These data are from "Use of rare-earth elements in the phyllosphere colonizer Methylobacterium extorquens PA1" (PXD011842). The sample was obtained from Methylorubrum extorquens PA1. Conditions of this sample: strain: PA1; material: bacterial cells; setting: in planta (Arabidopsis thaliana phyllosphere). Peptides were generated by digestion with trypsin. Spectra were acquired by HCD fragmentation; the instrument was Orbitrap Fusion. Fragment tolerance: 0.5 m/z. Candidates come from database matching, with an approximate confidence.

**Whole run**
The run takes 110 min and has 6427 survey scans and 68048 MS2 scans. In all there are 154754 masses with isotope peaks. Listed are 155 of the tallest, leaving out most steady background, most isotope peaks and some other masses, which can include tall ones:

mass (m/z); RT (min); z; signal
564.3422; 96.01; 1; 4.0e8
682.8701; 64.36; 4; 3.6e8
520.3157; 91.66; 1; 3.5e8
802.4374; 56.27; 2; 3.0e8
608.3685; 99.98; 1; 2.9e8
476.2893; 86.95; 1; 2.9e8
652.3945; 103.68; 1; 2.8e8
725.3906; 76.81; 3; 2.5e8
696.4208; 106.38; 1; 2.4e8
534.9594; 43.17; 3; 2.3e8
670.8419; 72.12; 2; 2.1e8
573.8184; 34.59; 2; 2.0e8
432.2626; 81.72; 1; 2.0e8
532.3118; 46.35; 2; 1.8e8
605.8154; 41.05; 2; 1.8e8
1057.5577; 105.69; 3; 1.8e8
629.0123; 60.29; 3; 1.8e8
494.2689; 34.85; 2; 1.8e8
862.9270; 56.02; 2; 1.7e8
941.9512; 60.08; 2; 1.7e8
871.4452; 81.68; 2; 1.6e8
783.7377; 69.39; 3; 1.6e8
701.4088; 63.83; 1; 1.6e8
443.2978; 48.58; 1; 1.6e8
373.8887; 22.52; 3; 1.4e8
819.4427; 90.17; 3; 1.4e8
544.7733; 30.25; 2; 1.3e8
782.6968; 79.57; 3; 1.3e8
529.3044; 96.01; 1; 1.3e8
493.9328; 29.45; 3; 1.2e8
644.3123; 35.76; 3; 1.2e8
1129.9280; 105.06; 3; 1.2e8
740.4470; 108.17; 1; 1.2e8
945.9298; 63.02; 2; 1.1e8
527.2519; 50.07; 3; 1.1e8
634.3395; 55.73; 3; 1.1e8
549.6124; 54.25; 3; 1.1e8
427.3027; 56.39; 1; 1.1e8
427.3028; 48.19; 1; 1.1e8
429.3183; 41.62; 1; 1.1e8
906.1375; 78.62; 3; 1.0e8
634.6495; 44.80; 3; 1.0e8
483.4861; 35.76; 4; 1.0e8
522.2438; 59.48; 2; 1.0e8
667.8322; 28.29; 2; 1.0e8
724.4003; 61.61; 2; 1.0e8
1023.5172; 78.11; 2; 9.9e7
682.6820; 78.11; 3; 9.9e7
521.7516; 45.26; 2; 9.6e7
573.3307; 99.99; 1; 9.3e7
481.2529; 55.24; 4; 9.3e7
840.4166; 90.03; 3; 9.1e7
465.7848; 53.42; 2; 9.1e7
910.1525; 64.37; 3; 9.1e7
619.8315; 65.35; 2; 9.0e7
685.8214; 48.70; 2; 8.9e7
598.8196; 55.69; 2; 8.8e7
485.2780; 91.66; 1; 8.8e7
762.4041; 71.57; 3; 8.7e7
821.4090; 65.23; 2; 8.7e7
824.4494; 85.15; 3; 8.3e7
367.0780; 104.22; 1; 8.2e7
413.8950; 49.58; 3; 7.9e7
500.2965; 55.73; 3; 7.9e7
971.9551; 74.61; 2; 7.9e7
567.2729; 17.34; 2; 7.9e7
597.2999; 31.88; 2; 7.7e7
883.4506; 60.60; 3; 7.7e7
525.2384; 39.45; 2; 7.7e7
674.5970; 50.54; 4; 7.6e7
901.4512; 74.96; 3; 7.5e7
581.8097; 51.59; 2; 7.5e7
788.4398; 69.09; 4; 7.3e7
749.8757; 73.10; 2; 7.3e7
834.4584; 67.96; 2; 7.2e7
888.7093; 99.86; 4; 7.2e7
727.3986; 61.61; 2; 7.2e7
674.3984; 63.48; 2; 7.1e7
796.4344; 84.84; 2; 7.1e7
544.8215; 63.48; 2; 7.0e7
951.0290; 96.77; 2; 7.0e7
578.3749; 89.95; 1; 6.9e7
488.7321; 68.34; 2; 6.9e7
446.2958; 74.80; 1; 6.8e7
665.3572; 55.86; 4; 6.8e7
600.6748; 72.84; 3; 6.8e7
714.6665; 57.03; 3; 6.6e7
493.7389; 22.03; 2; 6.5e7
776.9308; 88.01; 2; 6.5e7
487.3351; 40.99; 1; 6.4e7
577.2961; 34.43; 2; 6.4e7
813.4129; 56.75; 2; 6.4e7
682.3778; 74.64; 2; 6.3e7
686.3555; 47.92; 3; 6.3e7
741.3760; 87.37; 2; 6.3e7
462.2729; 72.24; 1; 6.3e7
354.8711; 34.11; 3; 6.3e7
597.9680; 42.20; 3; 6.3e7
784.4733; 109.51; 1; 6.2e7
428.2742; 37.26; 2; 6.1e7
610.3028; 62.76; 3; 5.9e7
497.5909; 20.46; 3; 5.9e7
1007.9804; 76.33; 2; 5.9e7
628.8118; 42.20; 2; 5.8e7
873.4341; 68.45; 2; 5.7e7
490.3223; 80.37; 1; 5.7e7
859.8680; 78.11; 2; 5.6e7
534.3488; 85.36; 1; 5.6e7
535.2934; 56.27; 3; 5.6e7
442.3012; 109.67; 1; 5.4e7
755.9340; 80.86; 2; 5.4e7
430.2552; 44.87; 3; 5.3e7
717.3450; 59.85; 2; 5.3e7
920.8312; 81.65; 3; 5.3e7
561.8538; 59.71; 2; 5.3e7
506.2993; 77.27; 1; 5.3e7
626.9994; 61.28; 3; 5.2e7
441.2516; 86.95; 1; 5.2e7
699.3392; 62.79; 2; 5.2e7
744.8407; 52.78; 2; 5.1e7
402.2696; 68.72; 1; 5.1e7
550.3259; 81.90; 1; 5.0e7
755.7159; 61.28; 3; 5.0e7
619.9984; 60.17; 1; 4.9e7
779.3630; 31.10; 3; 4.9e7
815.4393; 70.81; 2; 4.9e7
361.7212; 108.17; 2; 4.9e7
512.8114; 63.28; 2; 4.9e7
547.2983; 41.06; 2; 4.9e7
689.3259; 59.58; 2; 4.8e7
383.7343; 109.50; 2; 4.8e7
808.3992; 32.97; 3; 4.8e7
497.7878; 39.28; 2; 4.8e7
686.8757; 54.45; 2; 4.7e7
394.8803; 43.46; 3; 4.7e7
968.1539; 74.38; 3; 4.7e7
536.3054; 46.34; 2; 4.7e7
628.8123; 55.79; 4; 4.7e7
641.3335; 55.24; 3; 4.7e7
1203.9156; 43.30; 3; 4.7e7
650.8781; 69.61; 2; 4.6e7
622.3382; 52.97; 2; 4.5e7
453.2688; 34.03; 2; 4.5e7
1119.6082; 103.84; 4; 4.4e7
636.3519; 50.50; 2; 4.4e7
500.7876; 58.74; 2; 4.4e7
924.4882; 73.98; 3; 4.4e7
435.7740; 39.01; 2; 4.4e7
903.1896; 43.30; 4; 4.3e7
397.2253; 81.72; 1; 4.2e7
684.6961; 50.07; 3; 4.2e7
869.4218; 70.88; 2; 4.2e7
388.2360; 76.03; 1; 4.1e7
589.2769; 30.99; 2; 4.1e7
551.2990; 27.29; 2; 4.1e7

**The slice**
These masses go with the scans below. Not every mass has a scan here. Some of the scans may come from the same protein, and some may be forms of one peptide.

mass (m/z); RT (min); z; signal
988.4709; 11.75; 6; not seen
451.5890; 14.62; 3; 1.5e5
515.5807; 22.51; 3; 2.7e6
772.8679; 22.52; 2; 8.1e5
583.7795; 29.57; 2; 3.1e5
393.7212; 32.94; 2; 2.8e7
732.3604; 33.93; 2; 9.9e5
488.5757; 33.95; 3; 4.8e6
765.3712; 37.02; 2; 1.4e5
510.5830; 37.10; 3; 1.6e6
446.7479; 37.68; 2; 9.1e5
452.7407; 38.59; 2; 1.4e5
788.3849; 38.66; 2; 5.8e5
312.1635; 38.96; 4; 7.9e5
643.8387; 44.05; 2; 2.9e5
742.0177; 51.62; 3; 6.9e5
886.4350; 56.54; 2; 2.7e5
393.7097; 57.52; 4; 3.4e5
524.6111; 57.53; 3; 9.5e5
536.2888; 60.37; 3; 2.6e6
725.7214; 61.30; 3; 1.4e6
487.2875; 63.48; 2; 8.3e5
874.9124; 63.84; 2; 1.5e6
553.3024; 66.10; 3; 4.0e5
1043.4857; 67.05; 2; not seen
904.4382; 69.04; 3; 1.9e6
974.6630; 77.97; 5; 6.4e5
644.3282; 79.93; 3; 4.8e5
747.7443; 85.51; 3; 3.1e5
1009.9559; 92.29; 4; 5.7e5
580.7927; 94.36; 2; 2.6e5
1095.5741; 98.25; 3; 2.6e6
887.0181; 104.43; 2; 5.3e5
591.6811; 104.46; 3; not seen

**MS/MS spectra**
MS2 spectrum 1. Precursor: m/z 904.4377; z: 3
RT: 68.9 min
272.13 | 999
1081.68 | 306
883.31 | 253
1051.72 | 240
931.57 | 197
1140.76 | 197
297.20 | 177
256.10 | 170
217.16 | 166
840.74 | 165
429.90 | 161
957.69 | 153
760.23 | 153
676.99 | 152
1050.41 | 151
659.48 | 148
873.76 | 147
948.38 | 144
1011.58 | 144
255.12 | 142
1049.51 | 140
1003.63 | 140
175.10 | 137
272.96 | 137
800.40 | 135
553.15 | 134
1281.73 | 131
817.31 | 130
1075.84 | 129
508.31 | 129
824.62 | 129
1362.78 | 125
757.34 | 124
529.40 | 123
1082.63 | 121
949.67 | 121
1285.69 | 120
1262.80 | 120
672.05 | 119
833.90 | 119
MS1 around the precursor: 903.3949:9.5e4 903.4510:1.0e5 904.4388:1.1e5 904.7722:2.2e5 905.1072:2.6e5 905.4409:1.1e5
Matches:
  SSVGTEEC[Carbamidomethyl]PIEGIPFVGKGEGPPDPR (fairly confident)
Protein: Aliphatic amidase (KEC54_18560, A0AAX3WAF5, Methylorubrum extorquens)
Marked peaks: y(2) at 272.13; y(8) at 824.62; y(13)^2 at 676.99; y(15)^3 at 508.31; y(17)^2 at 883.31; y(18)^2 at 931.57; y(19)^2 at 1011.58; y(20)^2 at 1075.84; y(21)^2 at 1140.76; y(2)-17 at 255.12; b(3)-18 at 256.10; y(1) or b(2) at 175.10

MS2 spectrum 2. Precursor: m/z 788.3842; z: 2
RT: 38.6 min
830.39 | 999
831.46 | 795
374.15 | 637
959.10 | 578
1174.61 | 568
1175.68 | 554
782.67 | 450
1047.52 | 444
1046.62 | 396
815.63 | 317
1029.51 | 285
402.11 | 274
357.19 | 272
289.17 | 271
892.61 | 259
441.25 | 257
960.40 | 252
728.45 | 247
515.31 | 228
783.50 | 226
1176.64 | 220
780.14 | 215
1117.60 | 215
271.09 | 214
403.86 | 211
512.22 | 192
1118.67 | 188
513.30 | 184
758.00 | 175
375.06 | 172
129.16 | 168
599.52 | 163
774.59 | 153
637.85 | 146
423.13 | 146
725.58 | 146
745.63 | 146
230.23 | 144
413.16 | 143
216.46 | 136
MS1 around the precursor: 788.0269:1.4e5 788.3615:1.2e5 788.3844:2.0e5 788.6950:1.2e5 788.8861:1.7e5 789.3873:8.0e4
Matches:
  SGSGIGASEPEIAASSR (fairly confident)
Protein: Transporter (ygfU, A0A2N9ANN7, Methylorubrum extorquens)
Marked peaks: y(8) at 830.39; y(10) at 1046.62; y(11) at 1117.60; y(12) at 1174.61; b(4) at 289.17; b(5) at 402.11; y(10)-17 at 1029.51; b(4)-18 at 271.09; b(6)-18 at 441.25; b(7)-18 at 512.22; b(9)-18 at 728.45; a(5) at 374.15; y(11) isotope at 1118.67

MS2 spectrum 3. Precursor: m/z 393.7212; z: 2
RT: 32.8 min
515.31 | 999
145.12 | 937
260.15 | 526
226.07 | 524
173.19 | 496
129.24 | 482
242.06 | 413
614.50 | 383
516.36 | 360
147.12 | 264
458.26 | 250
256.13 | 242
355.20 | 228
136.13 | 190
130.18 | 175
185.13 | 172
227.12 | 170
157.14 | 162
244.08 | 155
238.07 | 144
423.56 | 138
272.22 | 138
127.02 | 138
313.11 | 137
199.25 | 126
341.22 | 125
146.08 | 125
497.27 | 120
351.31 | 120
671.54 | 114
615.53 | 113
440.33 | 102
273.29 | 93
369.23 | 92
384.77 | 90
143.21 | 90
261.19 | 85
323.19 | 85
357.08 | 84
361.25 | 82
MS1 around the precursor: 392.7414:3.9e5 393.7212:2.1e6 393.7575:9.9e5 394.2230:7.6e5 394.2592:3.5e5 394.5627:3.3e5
Matches:
  GSDPGLLK (doubtful)
Protein: Putative TRAP-type uncharacterized transport system periplasmic component-like protein (TK0001_5574, A0A2N9AXV6, Methylorubrum extorquens), if the peptide is right
Marked peaks: y(1) at 147.12; b(2) at 145.12; b(4) at 357.08; y(1)-18 at 129.24; b(2)-18 at 127.02; b(3)-18 at 242.06; b(3) or y(2) at 260.15; parent-18^2 at 384.77

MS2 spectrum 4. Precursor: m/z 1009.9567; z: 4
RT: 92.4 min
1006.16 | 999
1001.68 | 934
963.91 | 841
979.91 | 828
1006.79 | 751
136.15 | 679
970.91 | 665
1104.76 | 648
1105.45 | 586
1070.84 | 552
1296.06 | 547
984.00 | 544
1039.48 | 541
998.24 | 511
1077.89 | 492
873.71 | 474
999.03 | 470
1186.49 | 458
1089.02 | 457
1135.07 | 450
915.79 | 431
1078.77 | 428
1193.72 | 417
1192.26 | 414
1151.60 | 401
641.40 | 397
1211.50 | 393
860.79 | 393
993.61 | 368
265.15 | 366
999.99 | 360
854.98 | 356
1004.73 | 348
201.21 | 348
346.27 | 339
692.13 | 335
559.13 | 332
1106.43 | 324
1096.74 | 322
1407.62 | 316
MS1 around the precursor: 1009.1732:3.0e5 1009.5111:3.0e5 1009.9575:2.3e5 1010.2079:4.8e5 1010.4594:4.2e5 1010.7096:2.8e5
Matches: no confident match

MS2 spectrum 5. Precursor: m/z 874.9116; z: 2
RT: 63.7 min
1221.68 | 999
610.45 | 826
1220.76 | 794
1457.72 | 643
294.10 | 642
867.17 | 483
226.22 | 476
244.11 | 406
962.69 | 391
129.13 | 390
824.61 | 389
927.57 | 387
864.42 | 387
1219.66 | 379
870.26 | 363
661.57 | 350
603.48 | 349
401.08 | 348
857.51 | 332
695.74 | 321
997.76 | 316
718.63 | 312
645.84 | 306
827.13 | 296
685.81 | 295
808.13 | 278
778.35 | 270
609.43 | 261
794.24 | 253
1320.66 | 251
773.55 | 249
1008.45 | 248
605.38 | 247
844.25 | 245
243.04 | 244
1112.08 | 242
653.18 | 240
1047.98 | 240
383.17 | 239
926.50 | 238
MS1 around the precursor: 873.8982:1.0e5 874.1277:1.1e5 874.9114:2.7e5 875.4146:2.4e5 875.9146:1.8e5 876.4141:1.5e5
Matches: not identified

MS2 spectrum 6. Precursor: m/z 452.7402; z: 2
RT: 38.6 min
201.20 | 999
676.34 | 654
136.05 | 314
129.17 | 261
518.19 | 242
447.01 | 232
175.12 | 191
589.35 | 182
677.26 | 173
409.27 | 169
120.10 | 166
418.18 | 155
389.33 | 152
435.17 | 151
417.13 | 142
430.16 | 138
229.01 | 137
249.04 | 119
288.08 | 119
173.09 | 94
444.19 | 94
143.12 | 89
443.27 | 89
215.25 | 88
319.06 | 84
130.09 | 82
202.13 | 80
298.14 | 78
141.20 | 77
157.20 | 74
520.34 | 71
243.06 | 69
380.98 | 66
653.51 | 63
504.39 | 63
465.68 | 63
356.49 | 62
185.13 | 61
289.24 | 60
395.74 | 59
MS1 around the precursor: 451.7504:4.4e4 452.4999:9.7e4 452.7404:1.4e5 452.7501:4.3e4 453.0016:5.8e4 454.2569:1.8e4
Matches:
  DLSAETLR (confident)
Protein: Ornithine carbamoyltransferase (argF, A0AAX3WCY3, Methylorubrum extorquens)
Marked peaks: y(1) at 175.12; y(3) at 389.33; y(4) at 518.19; y(5) at 589.35; y(6) at 676.34; b(2) at 229.01; y(1)-18 at 157.20; b(3)-18 at 298.14; a(2) at 201.20; y(2) or a(3) at 288.08; y(6) isotope at 677.26

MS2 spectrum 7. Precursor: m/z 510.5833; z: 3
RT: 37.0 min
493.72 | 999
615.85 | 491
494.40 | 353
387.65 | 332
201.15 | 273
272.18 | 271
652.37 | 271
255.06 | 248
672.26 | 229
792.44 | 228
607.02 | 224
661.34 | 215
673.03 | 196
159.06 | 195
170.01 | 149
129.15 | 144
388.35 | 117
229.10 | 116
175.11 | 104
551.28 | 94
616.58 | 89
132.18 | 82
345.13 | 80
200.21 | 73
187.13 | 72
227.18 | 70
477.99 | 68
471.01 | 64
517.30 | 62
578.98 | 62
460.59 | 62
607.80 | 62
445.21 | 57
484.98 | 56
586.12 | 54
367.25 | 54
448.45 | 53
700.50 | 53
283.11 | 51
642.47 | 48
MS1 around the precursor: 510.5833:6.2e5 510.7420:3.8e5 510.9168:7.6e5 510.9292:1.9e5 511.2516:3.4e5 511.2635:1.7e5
Matches:
  WIEDPDGTRDAVR (confident)
Protein: Aliphatic amidase (KEC54_18560, A0AAX3WAF5, Methylorubrum extorquens)
Marked peaks: y(1) at 175.11; y(3) at 345.13; y(7)^2 at 387.65; y(8)^2 at 445.21; y(9)^2 at 493.72; y(10)^2 at 551.28; y(11)^2 at 615.85; y(12)^2 at 672.26; y(11)-18^2 at 607.02; a(2) at 272.18; Imm-W at 159.06

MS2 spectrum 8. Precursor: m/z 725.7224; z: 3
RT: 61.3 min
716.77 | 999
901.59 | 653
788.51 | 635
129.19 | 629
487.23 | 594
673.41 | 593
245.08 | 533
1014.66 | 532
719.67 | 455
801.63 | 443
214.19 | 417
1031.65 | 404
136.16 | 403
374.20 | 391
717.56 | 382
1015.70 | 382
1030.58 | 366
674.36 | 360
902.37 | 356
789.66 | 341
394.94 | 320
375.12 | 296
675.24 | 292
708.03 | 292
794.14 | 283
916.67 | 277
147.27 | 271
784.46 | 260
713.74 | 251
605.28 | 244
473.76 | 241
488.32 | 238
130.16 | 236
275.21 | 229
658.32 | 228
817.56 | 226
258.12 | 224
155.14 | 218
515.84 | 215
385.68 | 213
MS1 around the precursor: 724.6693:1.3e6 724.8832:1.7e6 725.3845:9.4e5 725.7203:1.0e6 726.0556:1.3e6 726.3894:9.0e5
Matches:
  KAPYNTLILMNDQGEIVQK (confident)
Protein: Aliphatic amidase (KEC54_18560, A0AAX3WAF5, Methylorubrum extorquens)
Marked peaks: y(1) at 147.27; y(2) at 275.21; y(3) at 374.20; y(4) at 487.23; y(6) at 673.41; y(8) at 916.67; y(9) at 1030.58; y(9)^2 at 515.84; b(7) at 788.51; b(7)^2 at 394.94; b(9) at 1014.66; y(1)-18 at 129.19; y(2)-17 at 258.12; y(7)-17 at 784.46; b(6)-17 at 658.32; y(14)^2 or y(7) at 801.63; b(8) or b(16)^2 at 901.59; Imm-Y at 136.16; y(4) isotope at 488.32; b(7) isotope at 789.66; b(9) isotope at 1015.70

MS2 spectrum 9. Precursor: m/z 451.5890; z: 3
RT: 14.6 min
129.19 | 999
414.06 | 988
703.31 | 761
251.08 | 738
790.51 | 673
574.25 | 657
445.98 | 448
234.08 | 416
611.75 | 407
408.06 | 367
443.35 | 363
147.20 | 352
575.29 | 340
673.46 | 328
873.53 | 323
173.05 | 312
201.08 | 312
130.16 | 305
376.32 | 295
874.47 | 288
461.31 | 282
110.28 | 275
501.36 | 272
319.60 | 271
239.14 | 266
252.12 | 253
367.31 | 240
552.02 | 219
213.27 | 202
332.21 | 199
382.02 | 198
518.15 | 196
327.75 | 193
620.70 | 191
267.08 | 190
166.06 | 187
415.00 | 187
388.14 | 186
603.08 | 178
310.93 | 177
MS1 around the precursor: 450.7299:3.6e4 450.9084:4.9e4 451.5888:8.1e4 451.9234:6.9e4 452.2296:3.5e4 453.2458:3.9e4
Matches:
  LHTKAEVLENAK (confident)
Protein: Aliphatic amidase (KEC54_18560, A0AAX3WAF5, Methylorubrum extorquens)
Marked peaks: y(1) at 147.20; y(3) at 332.21; y(4) at 461.31; y(5) at 574.25; y(6) at 673.46; y(8) at 873.53; y(9)^2 at 501.36; y(10)^2 at 552.02; y(11)^2 at 620.70; y(11)^3 at 414.06; b(2) at 251.08; y(1)-18 at 129.19; parent-18^3 at 445.98

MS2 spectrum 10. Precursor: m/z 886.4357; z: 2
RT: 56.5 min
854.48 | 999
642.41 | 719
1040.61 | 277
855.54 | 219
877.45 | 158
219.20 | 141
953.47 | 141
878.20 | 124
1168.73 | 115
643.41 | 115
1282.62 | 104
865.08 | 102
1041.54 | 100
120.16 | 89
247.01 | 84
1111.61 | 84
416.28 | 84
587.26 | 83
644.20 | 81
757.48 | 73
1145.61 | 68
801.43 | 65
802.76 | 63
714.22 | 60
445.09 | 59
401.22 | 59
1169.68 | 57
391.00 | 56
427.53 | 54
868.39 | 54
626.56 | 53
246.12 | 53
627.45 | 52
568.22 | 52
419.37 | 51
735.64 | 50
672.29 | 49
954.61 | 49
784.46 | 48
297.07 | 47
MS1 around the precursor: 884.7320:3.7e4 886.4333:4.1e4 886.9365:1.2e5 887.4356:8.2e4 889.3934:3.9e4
Matches:
  FVGDANGASVPDPEAVAR (confident)
Protein: Zinc metalloprotease (rseP, A0A1P8QV53, Methylorubrum extorquens)
Marked peaks: y(2) at 246.12; y(4) at 416.28; y(6) at 642.41; y(7) at 757.48; y(8) at 854.48; y(9) at 953.47; y(10) at 1040.61; y(11) at 1111.61; y(12) at 1168.73; y(13) at 1282.62; b(2) at 247.01; b(4) at 419.37; b(4)-18 at 401.22; b(6)-17 at 587.26; b(8)-18 at 714.22; b(9)-18 at 801.43; a(2) at 219.20; parent-18^2 at 877.45; y(8) isotope at 855.54; y(9) isotope at 954.61; y(10) isotope at 1041.54; y(12) isotope at 1169.68

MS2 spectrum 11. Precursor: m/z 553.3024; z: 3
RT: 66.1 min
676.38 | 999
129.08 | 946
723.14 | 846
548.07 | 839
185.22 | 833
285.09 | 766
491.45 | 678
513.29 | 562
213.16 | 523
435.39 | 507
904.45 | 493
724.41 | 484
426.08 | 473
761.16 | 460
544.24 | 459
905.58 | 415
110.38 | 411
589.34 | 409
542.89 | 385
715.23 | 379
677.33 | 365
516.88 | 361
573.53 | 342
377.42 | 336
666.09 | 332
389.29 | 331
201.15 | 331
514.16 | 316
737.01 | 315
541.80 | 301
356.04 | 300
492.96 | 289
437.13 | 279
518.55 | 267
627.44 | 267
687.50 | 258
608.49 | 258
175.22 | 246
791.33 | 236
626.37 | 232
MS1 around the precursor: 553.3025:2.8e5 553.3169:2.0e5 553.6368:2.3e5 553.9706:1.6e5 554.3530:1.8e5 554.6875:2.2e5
Against scan 6, this peptide measures about 753.42 Da heavier. Recurring here: scan 6's y(1), y(3), y(5) and y(6).
Matches:
  HFLDLKDLSAETLR (confident)
Protein: Ornithine carbamoyltransferase (argF, A0AAX3WCY3, Methylorubrum extorquens)
Marked peaks: y(1) at 175.22; y(3) at 389.29; y(5) at 589.34; y(6) at 676.38; y(8) at 904.45; y(9)^2 at 516.88; y(10)^2 at 573.53; y(12)^2 at 687.50; y(13)^2 at 761.16; b(2) at 285.09; b(4) at 513.29; b(5) at 626.37; b(7)^2 at 435.39; y(6) isotope at 677.33

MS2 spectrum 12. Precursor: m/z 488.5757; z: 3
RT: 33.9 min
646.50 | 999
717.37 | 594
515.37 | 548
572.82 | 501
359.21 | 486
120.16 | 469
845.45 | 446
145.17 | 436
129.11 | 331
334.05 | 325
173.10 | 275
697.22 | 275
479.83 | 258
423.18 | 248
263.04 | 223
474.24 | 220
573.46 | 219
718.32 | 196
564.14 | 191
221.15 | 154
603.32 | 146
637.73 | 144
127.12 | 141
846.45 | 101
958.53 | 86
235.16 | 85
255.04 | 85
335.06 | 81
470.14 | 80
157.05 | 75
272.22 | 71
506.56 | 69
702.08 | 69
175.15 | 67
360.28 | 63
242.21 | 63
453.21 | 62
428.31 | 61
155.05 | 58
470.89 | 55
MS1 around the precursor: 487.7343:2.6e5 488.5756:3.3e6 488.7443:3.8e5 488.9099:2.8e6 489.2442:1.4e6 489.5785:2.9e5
Matches:
  ATFDALKNEDSPR (confident)
Protein: Small ribosomal subunit protein uS5 (rpsE, A9W4S3, Methylorubrum extorquens)
Marked peaks: y(1) at 175.15; y(2) at 272.22; y(3) at 359.21; y(4) at 474.24; y(5) at 603.32; y(6) at 717.37; y(7) at 845.45; y(7)^2 at 423.18; y(8) at 958.53; y(8)^2 at 479.83; y(9)^2 at 515.37; y(10)^2 at 572.82; y(11)^2 at 646.50; y(12)^2 at 697.22; b(2) at 173.10; y(1)-18 at 157.05; b(2)-18 at 155.05; a(2) at 145.17; Imm-F at 120.16; y(3) isotope at 360.28; y(6) isotope at 718.32; y(7) isotope at 846.45

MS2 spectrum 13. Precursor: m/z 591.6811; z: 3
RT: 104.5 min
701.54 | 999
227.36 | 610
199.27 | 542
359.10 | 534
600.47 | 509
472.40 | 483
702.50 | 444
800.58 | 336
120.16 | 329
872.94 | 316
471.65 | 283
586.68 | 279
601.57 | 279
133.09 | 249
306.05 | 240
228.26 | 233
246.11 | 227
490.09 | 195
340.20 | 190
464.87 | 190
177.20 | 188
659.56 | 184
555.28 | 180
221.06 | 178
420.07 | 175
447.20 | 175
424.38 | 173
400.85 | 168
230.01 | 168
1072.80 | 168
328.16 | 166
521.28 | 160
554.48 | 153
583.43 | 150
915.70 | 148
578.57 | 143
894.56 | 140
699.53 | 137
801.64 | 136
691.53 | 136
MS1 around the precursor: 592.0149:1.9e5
Matches:
  ILIVDFGSQVTQLIAR (confident)
Protein: GMP synthase [glutamine-hydrolyzing] (guaA, A0A1S1P2W7, Methylorubrum extorquens)
Marked peaks: y(2) at 246.11; y(4) at 472.40; y(5) at 600.47; y(7) at 800.58; y(7)^2 at 400.85; y(8)^2 at 464.87; b(2) at 227.36; b(3) at 340.20; b(5) at 554.48; y(5)-17 at 583.43; b(11)-18^2 at 578.57; a(2) at 199.27; y(6) or b(6) at 701.54; y(10) or b(10) at 1072.80; Imm-F at 120.16; y(7) isotope at 801.64

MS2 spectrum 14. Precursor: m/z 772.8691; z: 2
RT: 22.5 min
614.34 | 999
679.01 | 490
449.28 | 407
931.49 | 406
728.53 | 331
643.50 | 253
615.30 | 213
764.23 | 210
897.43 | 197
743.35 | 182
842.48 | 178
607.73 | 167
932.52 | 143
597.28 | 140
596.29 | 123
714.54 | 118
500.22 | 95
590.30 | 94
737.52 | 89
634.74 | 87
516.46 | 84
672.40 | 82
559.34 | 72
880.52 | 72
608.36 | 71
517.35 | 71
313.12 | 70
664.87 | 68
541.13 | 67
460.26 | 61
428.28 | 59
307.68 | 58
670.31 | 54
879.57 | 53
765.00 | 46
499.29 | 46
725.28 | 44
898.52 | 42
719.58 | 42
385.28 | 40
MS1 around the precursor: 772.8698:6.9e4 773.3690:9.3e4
Matches:
  RRDADPADTSEAAVA (confident)
Protein: Small ribosomal subunit protein uS5 (rpsE, A9W4S3, Methylorubrum extorquens)
Marked peaks: y(5) at 460.26; y(10) at 931.49; b(3) at 428.28; b(4) at 499.29; b(5) at 614.34; b(8) at 897.43; b(8)^2 at 449.28; b(12)^2 at 643.50; b(13)^2 at 679.01; b(14)^2 at 728.53; b(5)-18 at 596.29; b(5)-17 at 597.28; b(8)-18 at 879.57; b(8)-17 at 880.52; b(5) isotope at 615.30; b(8) isotope at 898.52; y(10) isotope at 932.52

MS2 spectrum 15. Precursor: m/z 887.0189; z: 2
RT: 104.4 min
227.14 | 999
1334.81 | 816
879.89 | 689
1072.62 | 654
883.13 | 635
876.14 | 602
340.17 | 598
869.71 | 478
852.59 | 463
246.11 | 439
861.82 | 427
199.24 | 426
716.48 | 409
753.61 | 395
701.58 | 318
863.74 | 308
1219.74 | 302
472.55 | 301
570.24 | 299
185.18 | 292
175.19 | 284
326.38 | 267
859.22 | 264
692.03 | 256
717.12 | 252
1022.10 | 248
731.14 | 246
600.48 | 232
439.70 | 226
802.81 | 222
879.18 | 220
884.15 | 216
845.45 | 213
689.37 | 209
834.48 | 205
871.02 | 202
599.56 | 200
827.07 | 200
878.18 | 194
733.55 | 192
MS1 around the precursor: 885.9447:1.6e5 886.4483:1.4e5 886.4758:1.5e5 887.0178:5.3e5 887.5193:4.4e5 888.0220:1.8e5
Same neutral mass as scan 13, at another charge and at about the same time. The peaks in common include scan 13's b(2), b(3), y(2), y(4) and y(5).
Matches:
  ILIVDFGSQVTQLIAR (confident)
Protein: GMP synthase [glutamine-hydrolyzing] (guaA, A0A1S1P2W7, Methylorubrum extorquens)
Marked peaks: y(1) at 175.19; y(2) at 246.11; y(4) at 472.55; y(5) at 600.48; y(10) at 1072.62; y(11) at 1219.74; y(12) at 1334.81; b(2) at 227.14; b(3) at 340.17; b(8) at 845.45; a(2) at 199.24; y(6) or b(6) at 701.58; parent-18^2 at 878.18

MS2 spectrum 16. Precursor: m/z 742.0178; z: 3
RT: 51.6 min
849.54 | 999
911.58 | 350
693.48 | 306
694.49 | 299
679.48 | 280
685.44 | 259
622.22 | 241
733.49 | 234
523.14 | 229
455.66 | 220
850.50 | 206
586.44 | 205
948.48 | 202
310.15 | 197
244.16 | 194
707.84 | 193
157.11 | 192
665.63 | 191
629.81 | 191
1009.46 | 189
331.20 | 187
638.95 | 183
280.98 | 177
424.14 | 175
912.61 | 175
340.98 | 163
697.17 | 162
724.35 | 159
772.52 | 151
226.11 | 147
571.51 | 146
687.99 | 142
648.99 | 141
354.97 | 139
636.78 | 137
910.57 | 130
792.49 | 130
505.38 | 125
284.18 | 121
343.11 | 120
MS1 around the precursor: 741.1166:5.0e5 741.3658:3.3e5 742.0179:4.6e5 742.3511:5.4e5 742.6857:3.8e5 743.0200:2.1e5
Matches:
  MMHGDISSSQDSVGVAVVNYK (confident)
Protein: Aliphatic amidase (KEC54_18560, A0AAX3WAF5, Methylorubrum extorquens)
Marked peaks: y(2) at 310.15; y(3) at 424.14; y(4) at 523.14; y(5) at 622.22; y(6) at 693.48; y(7) at 792.49; y(8) at 849.54; y(9) at 948.48; b(6)^2 at 343.11; b(12)^2 at 638.95; b(12)-18^2 at 629.81; b(13)-18^2 at 679.48; b(14)-18^2 at 707.84; y(8) isotope at 850.50

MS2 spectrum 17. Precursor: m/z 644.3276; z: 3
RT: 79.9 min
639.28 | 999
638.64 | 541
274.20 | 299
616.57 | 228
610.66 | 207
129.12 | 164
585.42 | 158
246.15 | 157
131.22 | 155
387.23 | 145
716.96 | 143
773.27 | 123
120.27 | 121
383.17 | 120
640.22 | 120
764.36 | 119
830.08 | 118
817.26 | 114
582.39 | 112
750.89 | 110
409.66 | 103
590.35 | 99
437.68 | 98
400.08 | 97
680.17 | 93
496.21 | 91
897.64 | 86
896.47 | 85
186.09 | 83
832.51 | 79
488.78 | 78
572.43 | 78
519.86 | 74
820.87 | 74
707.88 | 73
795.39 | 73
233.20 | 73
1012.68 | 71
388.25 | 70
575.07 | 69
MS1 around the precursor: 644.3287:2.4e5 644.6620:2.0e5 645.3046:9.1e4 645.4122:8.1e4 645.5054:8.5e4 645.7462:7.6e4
Matches:
  IC[Carbamidomethyl]ILFDGTDTDALLHAR (confident)
Protein: DNA polymerase III subunit chi (KEC54_26640, A0AAX3WE36, Methylorubrum extorquens)
Marked peaks: y(2) at 246.15; y(3) at 383.17; y(4) at 496.21; y(7) at 795.39; y(8) at 896.47; y(11)^2 at 585.42; y(14)^2 at 773.27; b(2) at 274.20; b(3) at 387.23; y(14)-17^2 or y(14)-18^2 at 764.36; parent-18^3 at 638.64

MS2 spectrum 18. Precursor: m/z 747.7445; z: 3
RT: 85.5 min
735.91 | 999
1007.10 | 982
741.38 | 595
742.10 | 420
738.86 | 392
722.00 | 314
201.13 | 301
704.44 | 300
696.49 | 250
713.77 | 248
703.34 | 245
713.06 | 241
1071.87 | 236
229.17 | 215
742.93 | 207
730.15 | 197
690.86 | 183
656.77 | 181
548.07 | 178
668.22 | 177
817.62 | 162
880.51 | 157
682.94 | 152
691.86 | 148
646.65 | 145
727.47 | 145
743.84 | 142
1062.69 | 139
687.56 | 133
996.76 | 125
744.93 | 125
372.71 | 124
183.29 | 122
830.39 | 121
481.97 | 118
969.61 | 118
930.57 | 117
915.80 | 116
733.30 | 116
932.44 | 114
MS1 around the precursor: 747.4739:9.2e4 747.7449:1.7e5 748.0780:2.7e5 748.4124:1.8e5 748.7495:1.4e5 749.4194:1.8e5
Matches:
  VEALC[Carbamidomethyl]RPLGVDTLISEDLLK (fairly confident)
Protein: Adenylate/guanylate cyclase domain-containing protein (KEC54_27245, A0AAX3WGW4, Methylorubrum extorquens)
Marked peaks: y(6) at 704.44; y(7) at 817.62; y(8) at 930.57; y(18)^2 at 1007.10; y(19)^2 at 1071.87; b(2) at 229.17; b(9) at 996.76; b(12)^2 at 656.77; b(13)^2 at 713.06; y(19)-18^2 at 1062.69; a(2) at 201.13; parent-18^3 at 742.10

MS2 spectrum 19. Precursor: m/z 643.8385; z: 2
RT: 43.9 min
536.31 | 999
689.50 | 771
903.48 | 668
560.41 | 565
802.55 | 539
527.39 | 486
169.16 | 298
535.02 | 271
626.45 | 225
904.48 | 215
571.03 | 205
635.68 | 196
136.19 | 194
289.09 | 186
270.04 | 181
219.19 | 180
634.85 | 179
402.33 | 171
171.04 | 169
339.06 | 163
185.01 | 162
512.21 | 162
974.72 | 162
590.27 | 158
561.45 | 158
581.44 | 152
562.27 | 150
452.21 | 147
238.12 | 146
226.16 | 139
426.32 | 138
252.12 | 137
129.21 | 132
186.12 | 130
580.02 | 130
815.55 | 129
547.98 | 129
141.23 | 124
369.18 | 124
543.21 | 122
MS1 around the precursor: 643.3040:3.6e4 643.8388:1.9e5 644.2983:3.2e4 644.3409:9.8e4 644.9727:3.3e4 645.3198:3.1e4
Matches:
  GASPATLEGTIGGR (confident)
Protein: Uncharacterized protein (KEC54_26035, A0AAX3WGE8, Methylorubrum extorquens)
Marked peaks: y(3) at 289.09; y(4) at 402.33; y(6) at 560.41; y(7) at 689.50; y(8) at 802.55; y(9) at 903.48; y(10) at 974.72; y(11)^2 at 536.31; y(12)^2 at 580.02; b(2) at 129.21; y(11)-18^2 at 527.39; parent-18^2 at 634.85; y(6) isotope at 561.45; y(9) isotope at 904.48

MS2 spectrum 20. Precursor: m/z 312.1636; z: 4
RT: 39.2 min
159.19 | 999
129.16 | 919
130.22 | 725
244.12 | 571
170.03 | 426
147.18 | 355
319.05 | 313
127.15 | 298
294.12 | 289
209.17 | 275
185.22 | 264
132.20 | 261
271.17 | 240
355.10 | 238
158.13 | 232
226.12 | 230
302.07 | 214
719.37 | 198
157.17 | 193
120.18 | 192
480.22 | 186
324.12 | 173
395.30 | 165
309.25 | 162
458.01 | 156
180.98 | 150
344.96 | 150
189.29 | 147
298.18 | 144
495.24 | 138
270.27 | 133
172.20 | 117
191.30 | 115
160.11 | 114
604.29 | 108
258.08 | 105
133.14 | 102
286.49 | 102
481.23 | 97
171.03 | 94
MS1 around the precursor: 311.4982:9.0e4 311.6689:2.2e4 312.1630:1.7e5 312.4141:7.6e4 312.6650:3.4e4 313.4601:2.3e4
Matches: unidentified

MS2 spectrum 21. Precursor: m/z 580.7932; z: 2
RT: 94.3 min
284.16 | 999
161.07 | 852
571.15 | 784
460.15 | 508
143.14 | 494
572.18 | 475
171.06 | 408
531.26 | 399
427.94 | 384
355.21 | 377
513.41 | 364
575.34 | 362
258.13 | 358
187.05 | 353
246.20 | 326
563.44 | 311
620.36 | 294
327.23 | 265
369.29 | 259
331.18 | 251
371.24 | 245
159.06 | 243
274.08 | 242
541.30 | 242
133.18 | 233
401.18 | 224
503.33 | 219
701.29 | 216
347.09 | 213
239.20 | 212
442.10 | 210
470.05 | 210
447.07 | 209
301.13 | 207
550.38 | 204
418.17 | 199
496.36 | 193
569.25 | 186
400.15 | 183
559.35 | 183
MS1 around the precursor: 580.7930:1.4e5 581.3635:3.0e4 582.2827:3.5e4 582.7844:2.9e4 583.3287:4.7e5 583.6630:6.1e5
Matches:
  GILAWC[Carbamidomethyl]LGEAA (confident)
Protein: Ornithine carbamoyltransferase (argF, A0AAX3WCY3, Methylorubrum extorquens)
Marked peaks: y(2) at 161.07; y(4) at 347.09; y(5) at 460.15; y(6) at 620.36; b(2) at 171.06; b(3) at 284.16; b(4) at 355.21; b(5) at 541.30; b(6) at 701.29; a(2) at 143.14; a(4) at 327.23; Imm-W at 159.06

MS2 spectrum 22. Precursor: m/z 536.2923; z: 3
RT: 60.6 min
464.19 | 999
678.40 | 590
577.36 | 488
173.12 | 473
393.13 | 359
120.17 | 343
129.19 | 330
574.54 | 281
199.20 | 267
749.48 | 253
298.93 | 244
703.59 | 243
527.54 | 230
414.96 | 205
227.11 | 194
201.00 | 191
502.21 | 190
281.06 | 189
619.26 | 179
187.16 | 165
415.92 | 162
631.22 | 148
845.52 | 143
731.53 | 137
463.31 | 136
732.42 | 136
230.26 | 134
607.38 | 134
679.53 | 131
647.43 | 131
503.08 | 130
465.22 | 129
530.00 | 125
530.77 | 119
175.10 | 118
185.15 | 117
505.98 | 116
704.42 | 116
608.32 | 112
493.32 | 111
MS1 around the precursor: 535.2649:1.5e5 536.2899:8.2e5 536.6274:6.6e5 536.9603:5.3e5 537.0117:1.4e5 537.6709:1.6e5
Matches:
  VTKLPDGFATIAMSR (confident)
Protein: GMP synthase [glutamine-hydrolyzing] (guaA, A0A1S1P2W7, Methylorubrum extorquens)
Marked peaks: y(1) at 175.10; y(3) at 393.13; y(4) at 464.19; y(5) at 577.36; y(6) at 678.40; y(7) at 749.48; b(2) at 201.00; a(2) at 173.12; Imm-F at 120.17; y(6) isotope at 679.53

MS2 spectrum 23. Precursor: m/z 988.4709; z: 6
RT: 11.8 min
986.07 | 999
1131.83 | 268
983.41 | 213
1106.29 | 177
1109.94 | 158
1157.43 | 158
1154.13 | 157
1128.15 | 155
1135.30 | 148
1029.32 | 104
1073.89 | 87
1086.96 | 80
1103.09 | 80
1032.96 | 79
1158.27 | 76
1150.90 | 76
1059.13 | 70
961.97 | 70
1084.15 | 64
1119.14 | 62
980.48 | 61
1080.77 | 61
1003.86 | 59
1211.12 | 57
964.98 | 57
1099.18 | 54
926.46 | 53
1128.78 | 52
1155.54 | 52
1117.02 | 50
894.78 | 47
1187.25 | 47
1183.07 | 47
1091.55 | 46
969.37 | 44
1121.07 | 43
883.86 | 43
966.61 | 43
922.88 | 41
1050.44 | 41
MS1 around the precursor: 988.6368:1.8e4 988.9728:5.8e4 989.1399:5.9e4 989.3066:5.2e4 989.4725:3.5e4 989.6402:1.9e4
Matches: unidentified

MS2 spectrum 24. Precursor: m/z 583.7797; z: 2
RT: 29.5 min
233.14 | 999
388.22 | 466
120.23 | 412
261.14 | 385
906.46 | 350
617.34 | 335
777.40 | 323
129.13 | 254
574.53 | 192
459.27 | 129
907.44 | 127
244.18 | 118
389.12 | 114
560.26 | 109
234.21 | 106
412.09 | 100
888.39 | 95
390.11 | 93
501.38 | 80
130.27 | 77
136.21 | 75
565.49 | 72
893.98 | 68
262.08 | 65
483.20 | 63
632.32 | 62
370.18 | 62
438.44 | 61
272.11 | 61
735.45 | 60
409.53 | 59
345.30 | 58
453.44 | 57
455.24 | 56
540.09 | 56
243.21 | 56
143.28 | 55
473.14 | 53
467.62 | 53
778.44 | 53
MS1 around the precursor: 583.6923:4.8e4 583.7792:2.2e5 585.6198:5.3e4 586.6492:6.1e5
Matches:
  FLEC[Carbamidomethyl]GTAPSGK (confident)
Protein: Uncharacterized protein (KEC54_26035, A0AAX3WGE8, Methylorubrum extorquens)
Marked peaks: y(4) at 388.22; y(5) at 459.27; y(6) at 560.26; y(7) at 617.34; y(8) at 777.40; y(9) at 906.46; b(2) at 261.14; y(1)-18 at 129.13; y(4)-18 at 370.18; y(9)-18 at 888.39; y(10)-18^2 at 501.38; b(2)-18 at 243.21; b(2)-17 at 244.18; a(2) at 233.14; parent-18^2 at 574.53; y(4) isotope at 389.12; y(8) isotope at 778.44; y(9) isotope at 907.44

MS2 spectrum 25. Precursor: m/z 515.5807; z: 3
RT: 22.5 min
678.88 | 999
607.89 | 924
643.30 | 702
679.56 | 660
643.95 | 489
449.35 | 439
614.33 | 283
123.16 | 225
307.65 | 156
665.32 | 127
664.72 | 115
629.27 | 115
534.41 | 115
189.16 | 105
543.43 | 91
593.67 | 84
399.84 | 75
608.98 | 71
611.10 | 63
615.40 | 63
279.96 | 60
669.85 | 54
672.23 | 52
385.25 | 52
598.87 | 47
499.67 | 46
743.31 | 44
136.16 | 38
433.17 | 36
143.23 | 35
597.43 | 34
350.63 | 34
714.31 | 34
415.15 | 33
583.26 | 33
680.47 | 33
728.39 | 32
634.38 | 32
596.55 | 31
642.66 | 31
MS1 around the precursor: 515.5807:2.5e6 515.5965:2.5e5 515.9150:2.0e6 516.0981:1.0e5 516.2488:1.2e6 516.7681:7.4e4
Same neutral mass as scan 14, at another charge and at about the same time. The peaks in common include scan 14's b(5), b(8)^2, b(12)^2, b(13)^2 and b(14)^2.
Matches:
  RRDADPADTSEAAVA (confident)
Protein: Small ribosomal subunit protein uS5 (rpsE, A9W4S3, Methylorubrum extorquens)
Marked peaks: y(2) at 189.16; b(5) at 614.33; b(5)^2 at 307.65; b(8)^2 at 449.35; b(9)^2 at 499.67; b(10)^2 at 543.43; b(11)^2 at 607.89; b(12)^2 at 643.30; b(13)^2 at 678.88; b(14)^2 at 728.39; b(10)-18^2 at 534.41; b(5) isotope at 615.40

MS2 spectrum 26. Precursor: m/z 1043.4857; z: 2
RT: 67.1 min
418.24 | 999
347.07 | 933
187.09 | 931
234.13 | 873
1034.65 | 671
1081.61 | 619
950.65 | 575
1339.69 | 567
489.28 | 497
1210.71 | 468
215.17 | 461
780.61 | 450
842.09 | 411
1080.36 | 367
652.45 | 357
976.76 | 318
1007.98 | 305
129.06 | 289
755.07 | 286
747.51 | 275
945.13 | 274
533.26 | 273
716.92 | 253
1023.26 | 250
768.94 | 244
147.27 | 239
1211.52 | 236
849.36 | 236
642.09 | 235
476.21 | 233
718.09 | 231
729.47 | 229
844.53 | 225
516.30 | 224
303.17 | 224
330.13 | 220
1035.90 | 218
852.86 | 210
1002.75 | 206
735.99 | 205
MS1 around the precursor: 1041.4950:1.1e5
Matches:
  TLGEC[Carbamidomethyl]GEEEMGIQYAALSK (fairly confident)
Protein: Aliphatic amidase (KEC54_18560, A0AAX3WAF5, Methylorubrum extorquens)
Marked peaks: y(1) at 147.27; y(2) at 234.13; y(3) at 347.07; y(4) at 418.24; y(5) at 489.28; y(6) at 652.45; y(7) at 780.61; y(9) at 950.65; y(9)^2 at 476.21; y(10) at 1081.61; y(11) at 1210.71; y(12) at 1339.69; b(2) at 215.17; b(7) at 747.51; y(1)-18 at 129.06; y(3)-17 at 330.13; b(7)-18 at 729.47; a(2) at 187.09; a(5) at 533.26; parent-18^2 at 1034.65; y(11) isotope at 1211.52

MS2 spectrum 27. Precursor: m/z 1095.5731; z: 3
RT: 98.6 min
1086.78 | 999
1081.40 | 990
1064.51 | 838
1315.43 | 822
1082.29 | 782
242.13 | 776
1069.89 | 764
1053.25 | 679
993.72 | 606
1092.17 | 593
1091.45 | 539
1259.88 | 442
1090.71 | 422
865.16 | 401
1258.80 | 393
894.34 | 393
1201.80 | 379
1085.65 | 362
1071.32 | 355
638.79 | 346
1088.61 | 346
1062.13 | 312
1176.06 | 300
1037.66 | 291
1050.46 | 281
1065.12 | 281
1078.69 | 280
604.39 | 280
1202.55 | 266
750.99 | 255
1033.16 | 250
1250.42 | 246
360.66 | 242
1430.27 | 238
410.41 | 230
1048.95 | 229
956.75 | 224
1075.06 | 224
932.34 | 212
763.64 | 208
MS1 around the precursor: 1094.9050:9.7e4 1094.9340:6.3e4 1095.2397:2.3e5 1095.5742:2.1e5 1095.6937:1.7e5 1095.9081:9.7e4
Matches: no reliable match

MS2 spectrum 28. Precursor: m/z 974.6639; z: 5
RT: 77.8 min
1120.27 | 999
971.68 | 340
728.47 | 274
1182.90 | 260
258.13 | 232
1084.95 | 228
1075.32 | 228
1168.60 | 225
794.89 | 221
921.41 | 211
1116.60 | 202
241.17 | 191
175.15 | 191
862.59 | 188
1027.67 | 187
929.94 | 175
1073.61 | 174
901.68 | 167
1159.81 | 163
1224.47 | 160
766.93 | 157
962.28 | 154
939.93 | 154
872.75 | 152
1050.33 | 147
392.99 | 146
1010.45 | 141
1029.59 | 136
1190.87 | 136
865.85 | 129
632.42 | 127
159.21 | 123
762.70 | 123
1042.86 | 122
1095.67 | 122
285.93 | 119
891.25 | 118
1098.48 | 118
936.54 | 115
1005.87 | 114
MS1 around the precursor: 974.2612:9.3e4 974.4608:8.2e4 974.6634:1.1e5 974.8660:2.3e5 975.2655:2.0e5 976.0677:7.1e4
Matches: no confident match

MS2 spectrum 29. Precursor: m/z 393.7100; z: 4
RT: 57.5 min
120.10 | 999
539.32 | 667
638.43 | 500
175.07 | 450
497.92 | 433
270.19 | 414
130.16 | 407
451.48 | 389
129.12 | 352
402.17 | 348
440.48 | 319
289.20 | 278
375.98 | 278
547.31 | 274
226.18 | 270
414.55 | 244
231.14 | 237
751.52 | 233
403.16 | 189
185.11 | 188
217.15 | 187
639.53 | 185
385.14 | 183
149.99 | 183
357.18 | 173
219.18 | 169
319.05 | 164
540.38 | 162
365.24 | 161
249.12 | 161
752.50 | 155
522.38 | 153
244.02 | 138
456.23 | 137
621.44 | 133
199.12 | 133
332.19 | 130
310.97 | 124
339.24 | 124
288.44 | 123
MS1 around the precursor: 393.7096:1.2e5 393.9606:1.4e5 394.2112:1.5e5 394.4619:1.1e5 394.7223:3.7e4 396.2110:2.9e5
Matches:
  DSEFVDKLVHINR (confident)
Protein: Small ribosomal subunit protein uS5 (rpsE, A9W4S3, Methylorubrum extorquens)
Marked peaks: y(2) at 289.20; y(4) at 539.32; y(4)^2 at 270.19; y(5) at 638.43; y(6) at 751.52; y(7)^2 at 440.48; y(8)^2 at 497.92; y(9)^2 at 547.31; y(10)^3 at 414.55; b(3) at 332.19; b(2)-18 at 185.11; y(1) or a(2) at 175.07; y(3) or b(7)-18^2 at 402.17; Imm-F at 120.10; y(4) isotope at 540.38; y(5) isotope at 639.53

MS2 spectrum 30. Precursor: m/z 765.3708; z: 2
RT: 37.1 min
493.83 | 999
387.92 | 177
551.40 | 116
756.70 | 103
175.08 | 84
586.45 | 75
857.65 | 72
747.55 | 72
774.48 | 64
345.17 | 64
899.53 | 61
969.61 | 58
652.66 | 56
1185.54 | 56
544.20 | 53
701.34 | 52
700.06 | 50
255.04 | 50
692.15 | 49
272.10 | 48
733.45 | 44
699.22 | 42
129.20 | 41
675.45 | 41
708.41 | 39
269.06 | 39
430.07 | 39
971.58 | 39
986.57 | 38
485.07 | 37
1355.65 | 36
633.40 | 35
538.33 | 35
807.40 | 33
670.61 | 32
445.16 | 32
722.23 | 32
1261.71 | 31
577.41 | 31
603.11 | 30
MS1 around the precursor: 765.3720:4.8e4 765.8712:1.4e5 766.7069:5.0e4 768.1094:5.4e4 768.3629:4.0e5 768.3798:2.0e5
The same neutral mass as scan 7, in a different charge state and at about the same time. The peaks in common include that scan's y(1), y(3), y(7)^2, y(8)^2, y(9)^2 and y(10)^2.
Matches:
  WIEDPDGTRDAVR (confident)
Protein: Aliphatic amidase (KEC54_18560, A0AAX3WAF5, Methylorubrum extorquens)
Marked peaks: y(1) at 175.08; y(3) at 345.17; y(7) at 774.48; y(7)^2 at 387.92; y(8)^2 at 445.16; y(9) at 986.57; y(9)^2 at 493.83; y(10)^2 at 551.40; b(4) at 544.20; b(10) at 1185.54; b(12) at 1355.65; a(2) at 272.10; parent-18^2 at 756.70

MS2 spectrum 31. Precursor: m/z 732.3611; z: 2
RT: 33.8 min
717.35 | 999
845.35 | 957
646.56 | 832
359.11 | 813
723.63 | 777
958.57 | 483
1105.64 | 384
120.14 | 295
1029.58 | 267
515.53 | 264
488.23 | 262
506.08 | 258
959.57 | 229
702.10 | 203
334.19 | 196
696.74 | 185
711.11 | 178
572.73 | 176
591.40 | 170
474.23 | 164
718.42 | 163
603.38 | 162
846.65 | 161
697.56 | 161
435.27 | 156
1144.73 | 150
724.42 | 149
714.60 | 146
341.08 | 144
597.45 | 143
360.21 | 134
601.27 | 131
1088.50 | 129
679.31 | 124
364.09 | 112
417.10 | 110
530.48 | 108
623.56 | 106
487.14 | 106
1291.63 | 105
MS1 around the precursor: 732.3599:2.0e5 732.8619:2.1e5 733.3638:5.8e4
Same neutral mass as scan 12, at another charge and at about the same time. Recurring here: that scan's y(5), y(6), y(7), y(8), y(9)^2, y(10)^2, y(11)^2 and y(12)^2.
Matches:
  ATFDALKNEDSPR (confident)
Protein: Small ribosomal subunit protein uS5 (rpsE, A9W4S3, Methylorubrum extorquens)
Marked peaks: y(3) at 359.11; y(4) at 474.23; y(5) at 603.38; y(6) at 717.35; y(7) at 845.35; y(8) at 958.57; y(9) at 1029.58; y(9)^2 at 515.53; y(10) at 1144.73; y(10)^2 at 572.73; y(11) at 1291.63; y(11)^2 at 646.56; y(12)^2 at 696.74; b(4) at 435.27; b(5) at 506.08; b(10) at 1105.64; y(3)-18 at 341.08; b(4)-18 at 417.10; b(5)-18 at 488.23; b(6)-18 at 601.27; b(10)-17 at 1088.50; a(6) at 591.40; parent-18^2 at 723.63; Imm-F at 120.14; y(3) isotope at 360.21; y(6) isotope at 718.42; y(8) isotope at 959.57

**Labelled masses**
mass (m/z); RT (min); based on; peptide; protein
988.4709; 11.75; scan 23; unknown; -
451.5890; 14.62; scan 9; LHTKAEVLENAK; Aliphatic amidase (A0AAX3WAF5)
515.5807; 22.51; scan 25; RRDADPADTSEAAVA; rpsE
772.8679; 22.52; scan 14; RRDADPADTSEAAVA; rpsE
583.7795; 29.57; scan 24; FLEC[Carbamidomethyl]GTAPSGK; Uncharacterized protein (A0AAX3WGE8)
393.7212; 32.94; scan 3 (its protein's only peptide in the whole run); GSDPGLLK (only a guess); Putative TRAP-type uncharacterized transport system periplasmic component-like protein (A0A2N9AXV6), if the peptide is right (rests on one peptide)
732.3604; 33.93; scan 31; ATFDALKNEDSPR; rpsE
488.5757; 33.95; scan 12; ATFDALKNEDSPR; rpsE
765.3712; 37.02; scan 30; WIEDPDGTRDAVR; Aliphatic amidase (A0AAX3WAF5)
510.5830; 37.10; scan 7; WIEDPDGTRDAVR; Aliphatic amidase (A0AAX3WAF5)
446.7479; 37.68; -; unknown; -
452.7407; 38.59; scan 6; DLSAETLR; argF
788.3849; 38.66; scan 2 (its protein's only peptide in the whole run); SGSGIGASEPEIAASSR; ygfU (rests on one peptide)
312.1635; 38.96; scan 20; unknown; -
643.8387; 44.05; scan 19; GASPATLEGTIGGR; Uncharacterized protein (A0AAX3WGE8)
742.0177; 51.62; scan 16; MMHGDISSSQDSVGVAVVNYK; Aliphatic amidase (A0AAX3WAF5)
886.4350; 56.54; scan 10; FVGDANGASVPDPEAVAR; rseP
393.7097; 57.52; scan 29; DSEFVDKLVHINR; rpsE
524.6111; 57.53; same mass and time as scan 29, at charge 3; DSEFVDKLVHINR; rpsE
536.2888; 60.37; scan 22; VTKLPDGFATIAMSR; guaA
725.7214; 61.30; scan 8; KAPYNTLILMNDQGEIVQK; Aliphatic amidase (A0AAX3WAF5)
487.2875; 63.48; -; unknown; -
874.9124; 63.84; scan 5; unknown; -
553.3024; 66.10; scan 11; HFLDLKDLSAETLR; argF
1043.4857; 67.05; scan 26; TLGEC[Carbamidomethyl]GEEEMGIQYAALSK; Aliphatic amidase (A0AAX3WAF5)
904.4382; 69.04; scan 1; SSVGTEEC[Carbamidomethyl]PIEGIPFVGKGEGPPDPR; Aliphatic amidase (A0AAX3WAF5)
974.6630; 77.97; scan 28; unknown; -
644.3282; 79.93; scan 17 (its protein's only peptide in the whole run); IC[Carbamidomethyl]ILFDGTDTDALLHAR; DNA polymerase III subunit chi (A0AAX3WE36) (rests on one peptide)
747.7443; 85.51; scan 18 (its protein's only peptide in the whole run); VEALC[Carbamidomethyl]RPLGVDTLISEDLLK; Adenylate/guanylate cyclase domain-containing protein (A0AAX3WGW4) (rests on one peptide)
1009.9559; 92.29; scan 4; unknown; -
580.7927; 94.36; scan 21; GILAWC[Carbamidomethyl]LGEAA; argF
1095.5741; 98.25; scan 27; unknown; -
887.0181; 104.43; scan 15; ILIVDFGSQVTQLIAR; guaA
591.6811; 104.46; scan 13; ILIVDFGSQVTQLIAR; guaA

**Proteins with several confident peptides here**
- Scans 1, 7, 8, 9, 16, 26 and 30: 6 peptides of Aliphatic amidase (KEC54_18560, A0AAX3WAF5, Methylorubrum extorquens). These scans cover residues 1-21, 25-36, 113-131, 242-260, 308-320 and 325-350 of its 350 residues.
- Scans 6, 11 and 21: 3 peptides of Ornithine carbamoyltransferase (argF, A0AAX3WCY3, Methylorubrum extorquens). These scans cover residues 14-27 and 306-316 of its 316 residues.
- Scans 12, 14, 25, 29 and 31: 3 peptides of Small ribosomal subunit protein uS5 (rpsE, A9W4S3, Methylorubrum extorquens). These scans cover residues 17-29, 149-161 and 178-192 of its 192 residues.
- Scans 13, 15 and 22: 2 peptides of GMP synthase [glutamine-hydrolyzing] (guaA, A0A1S1P2W7, Methylorubrum extorquens). These scans cover residues 11-26 and 143-157 of its 521 residues.
- Scans 19 and 24: 2 peptides of Uncharacterized protein (KEC54_26035, A0AAX3WGE8, Methylorubrum extorquens). These scans cover residues 166-179 and 208-218 of its 290 residues.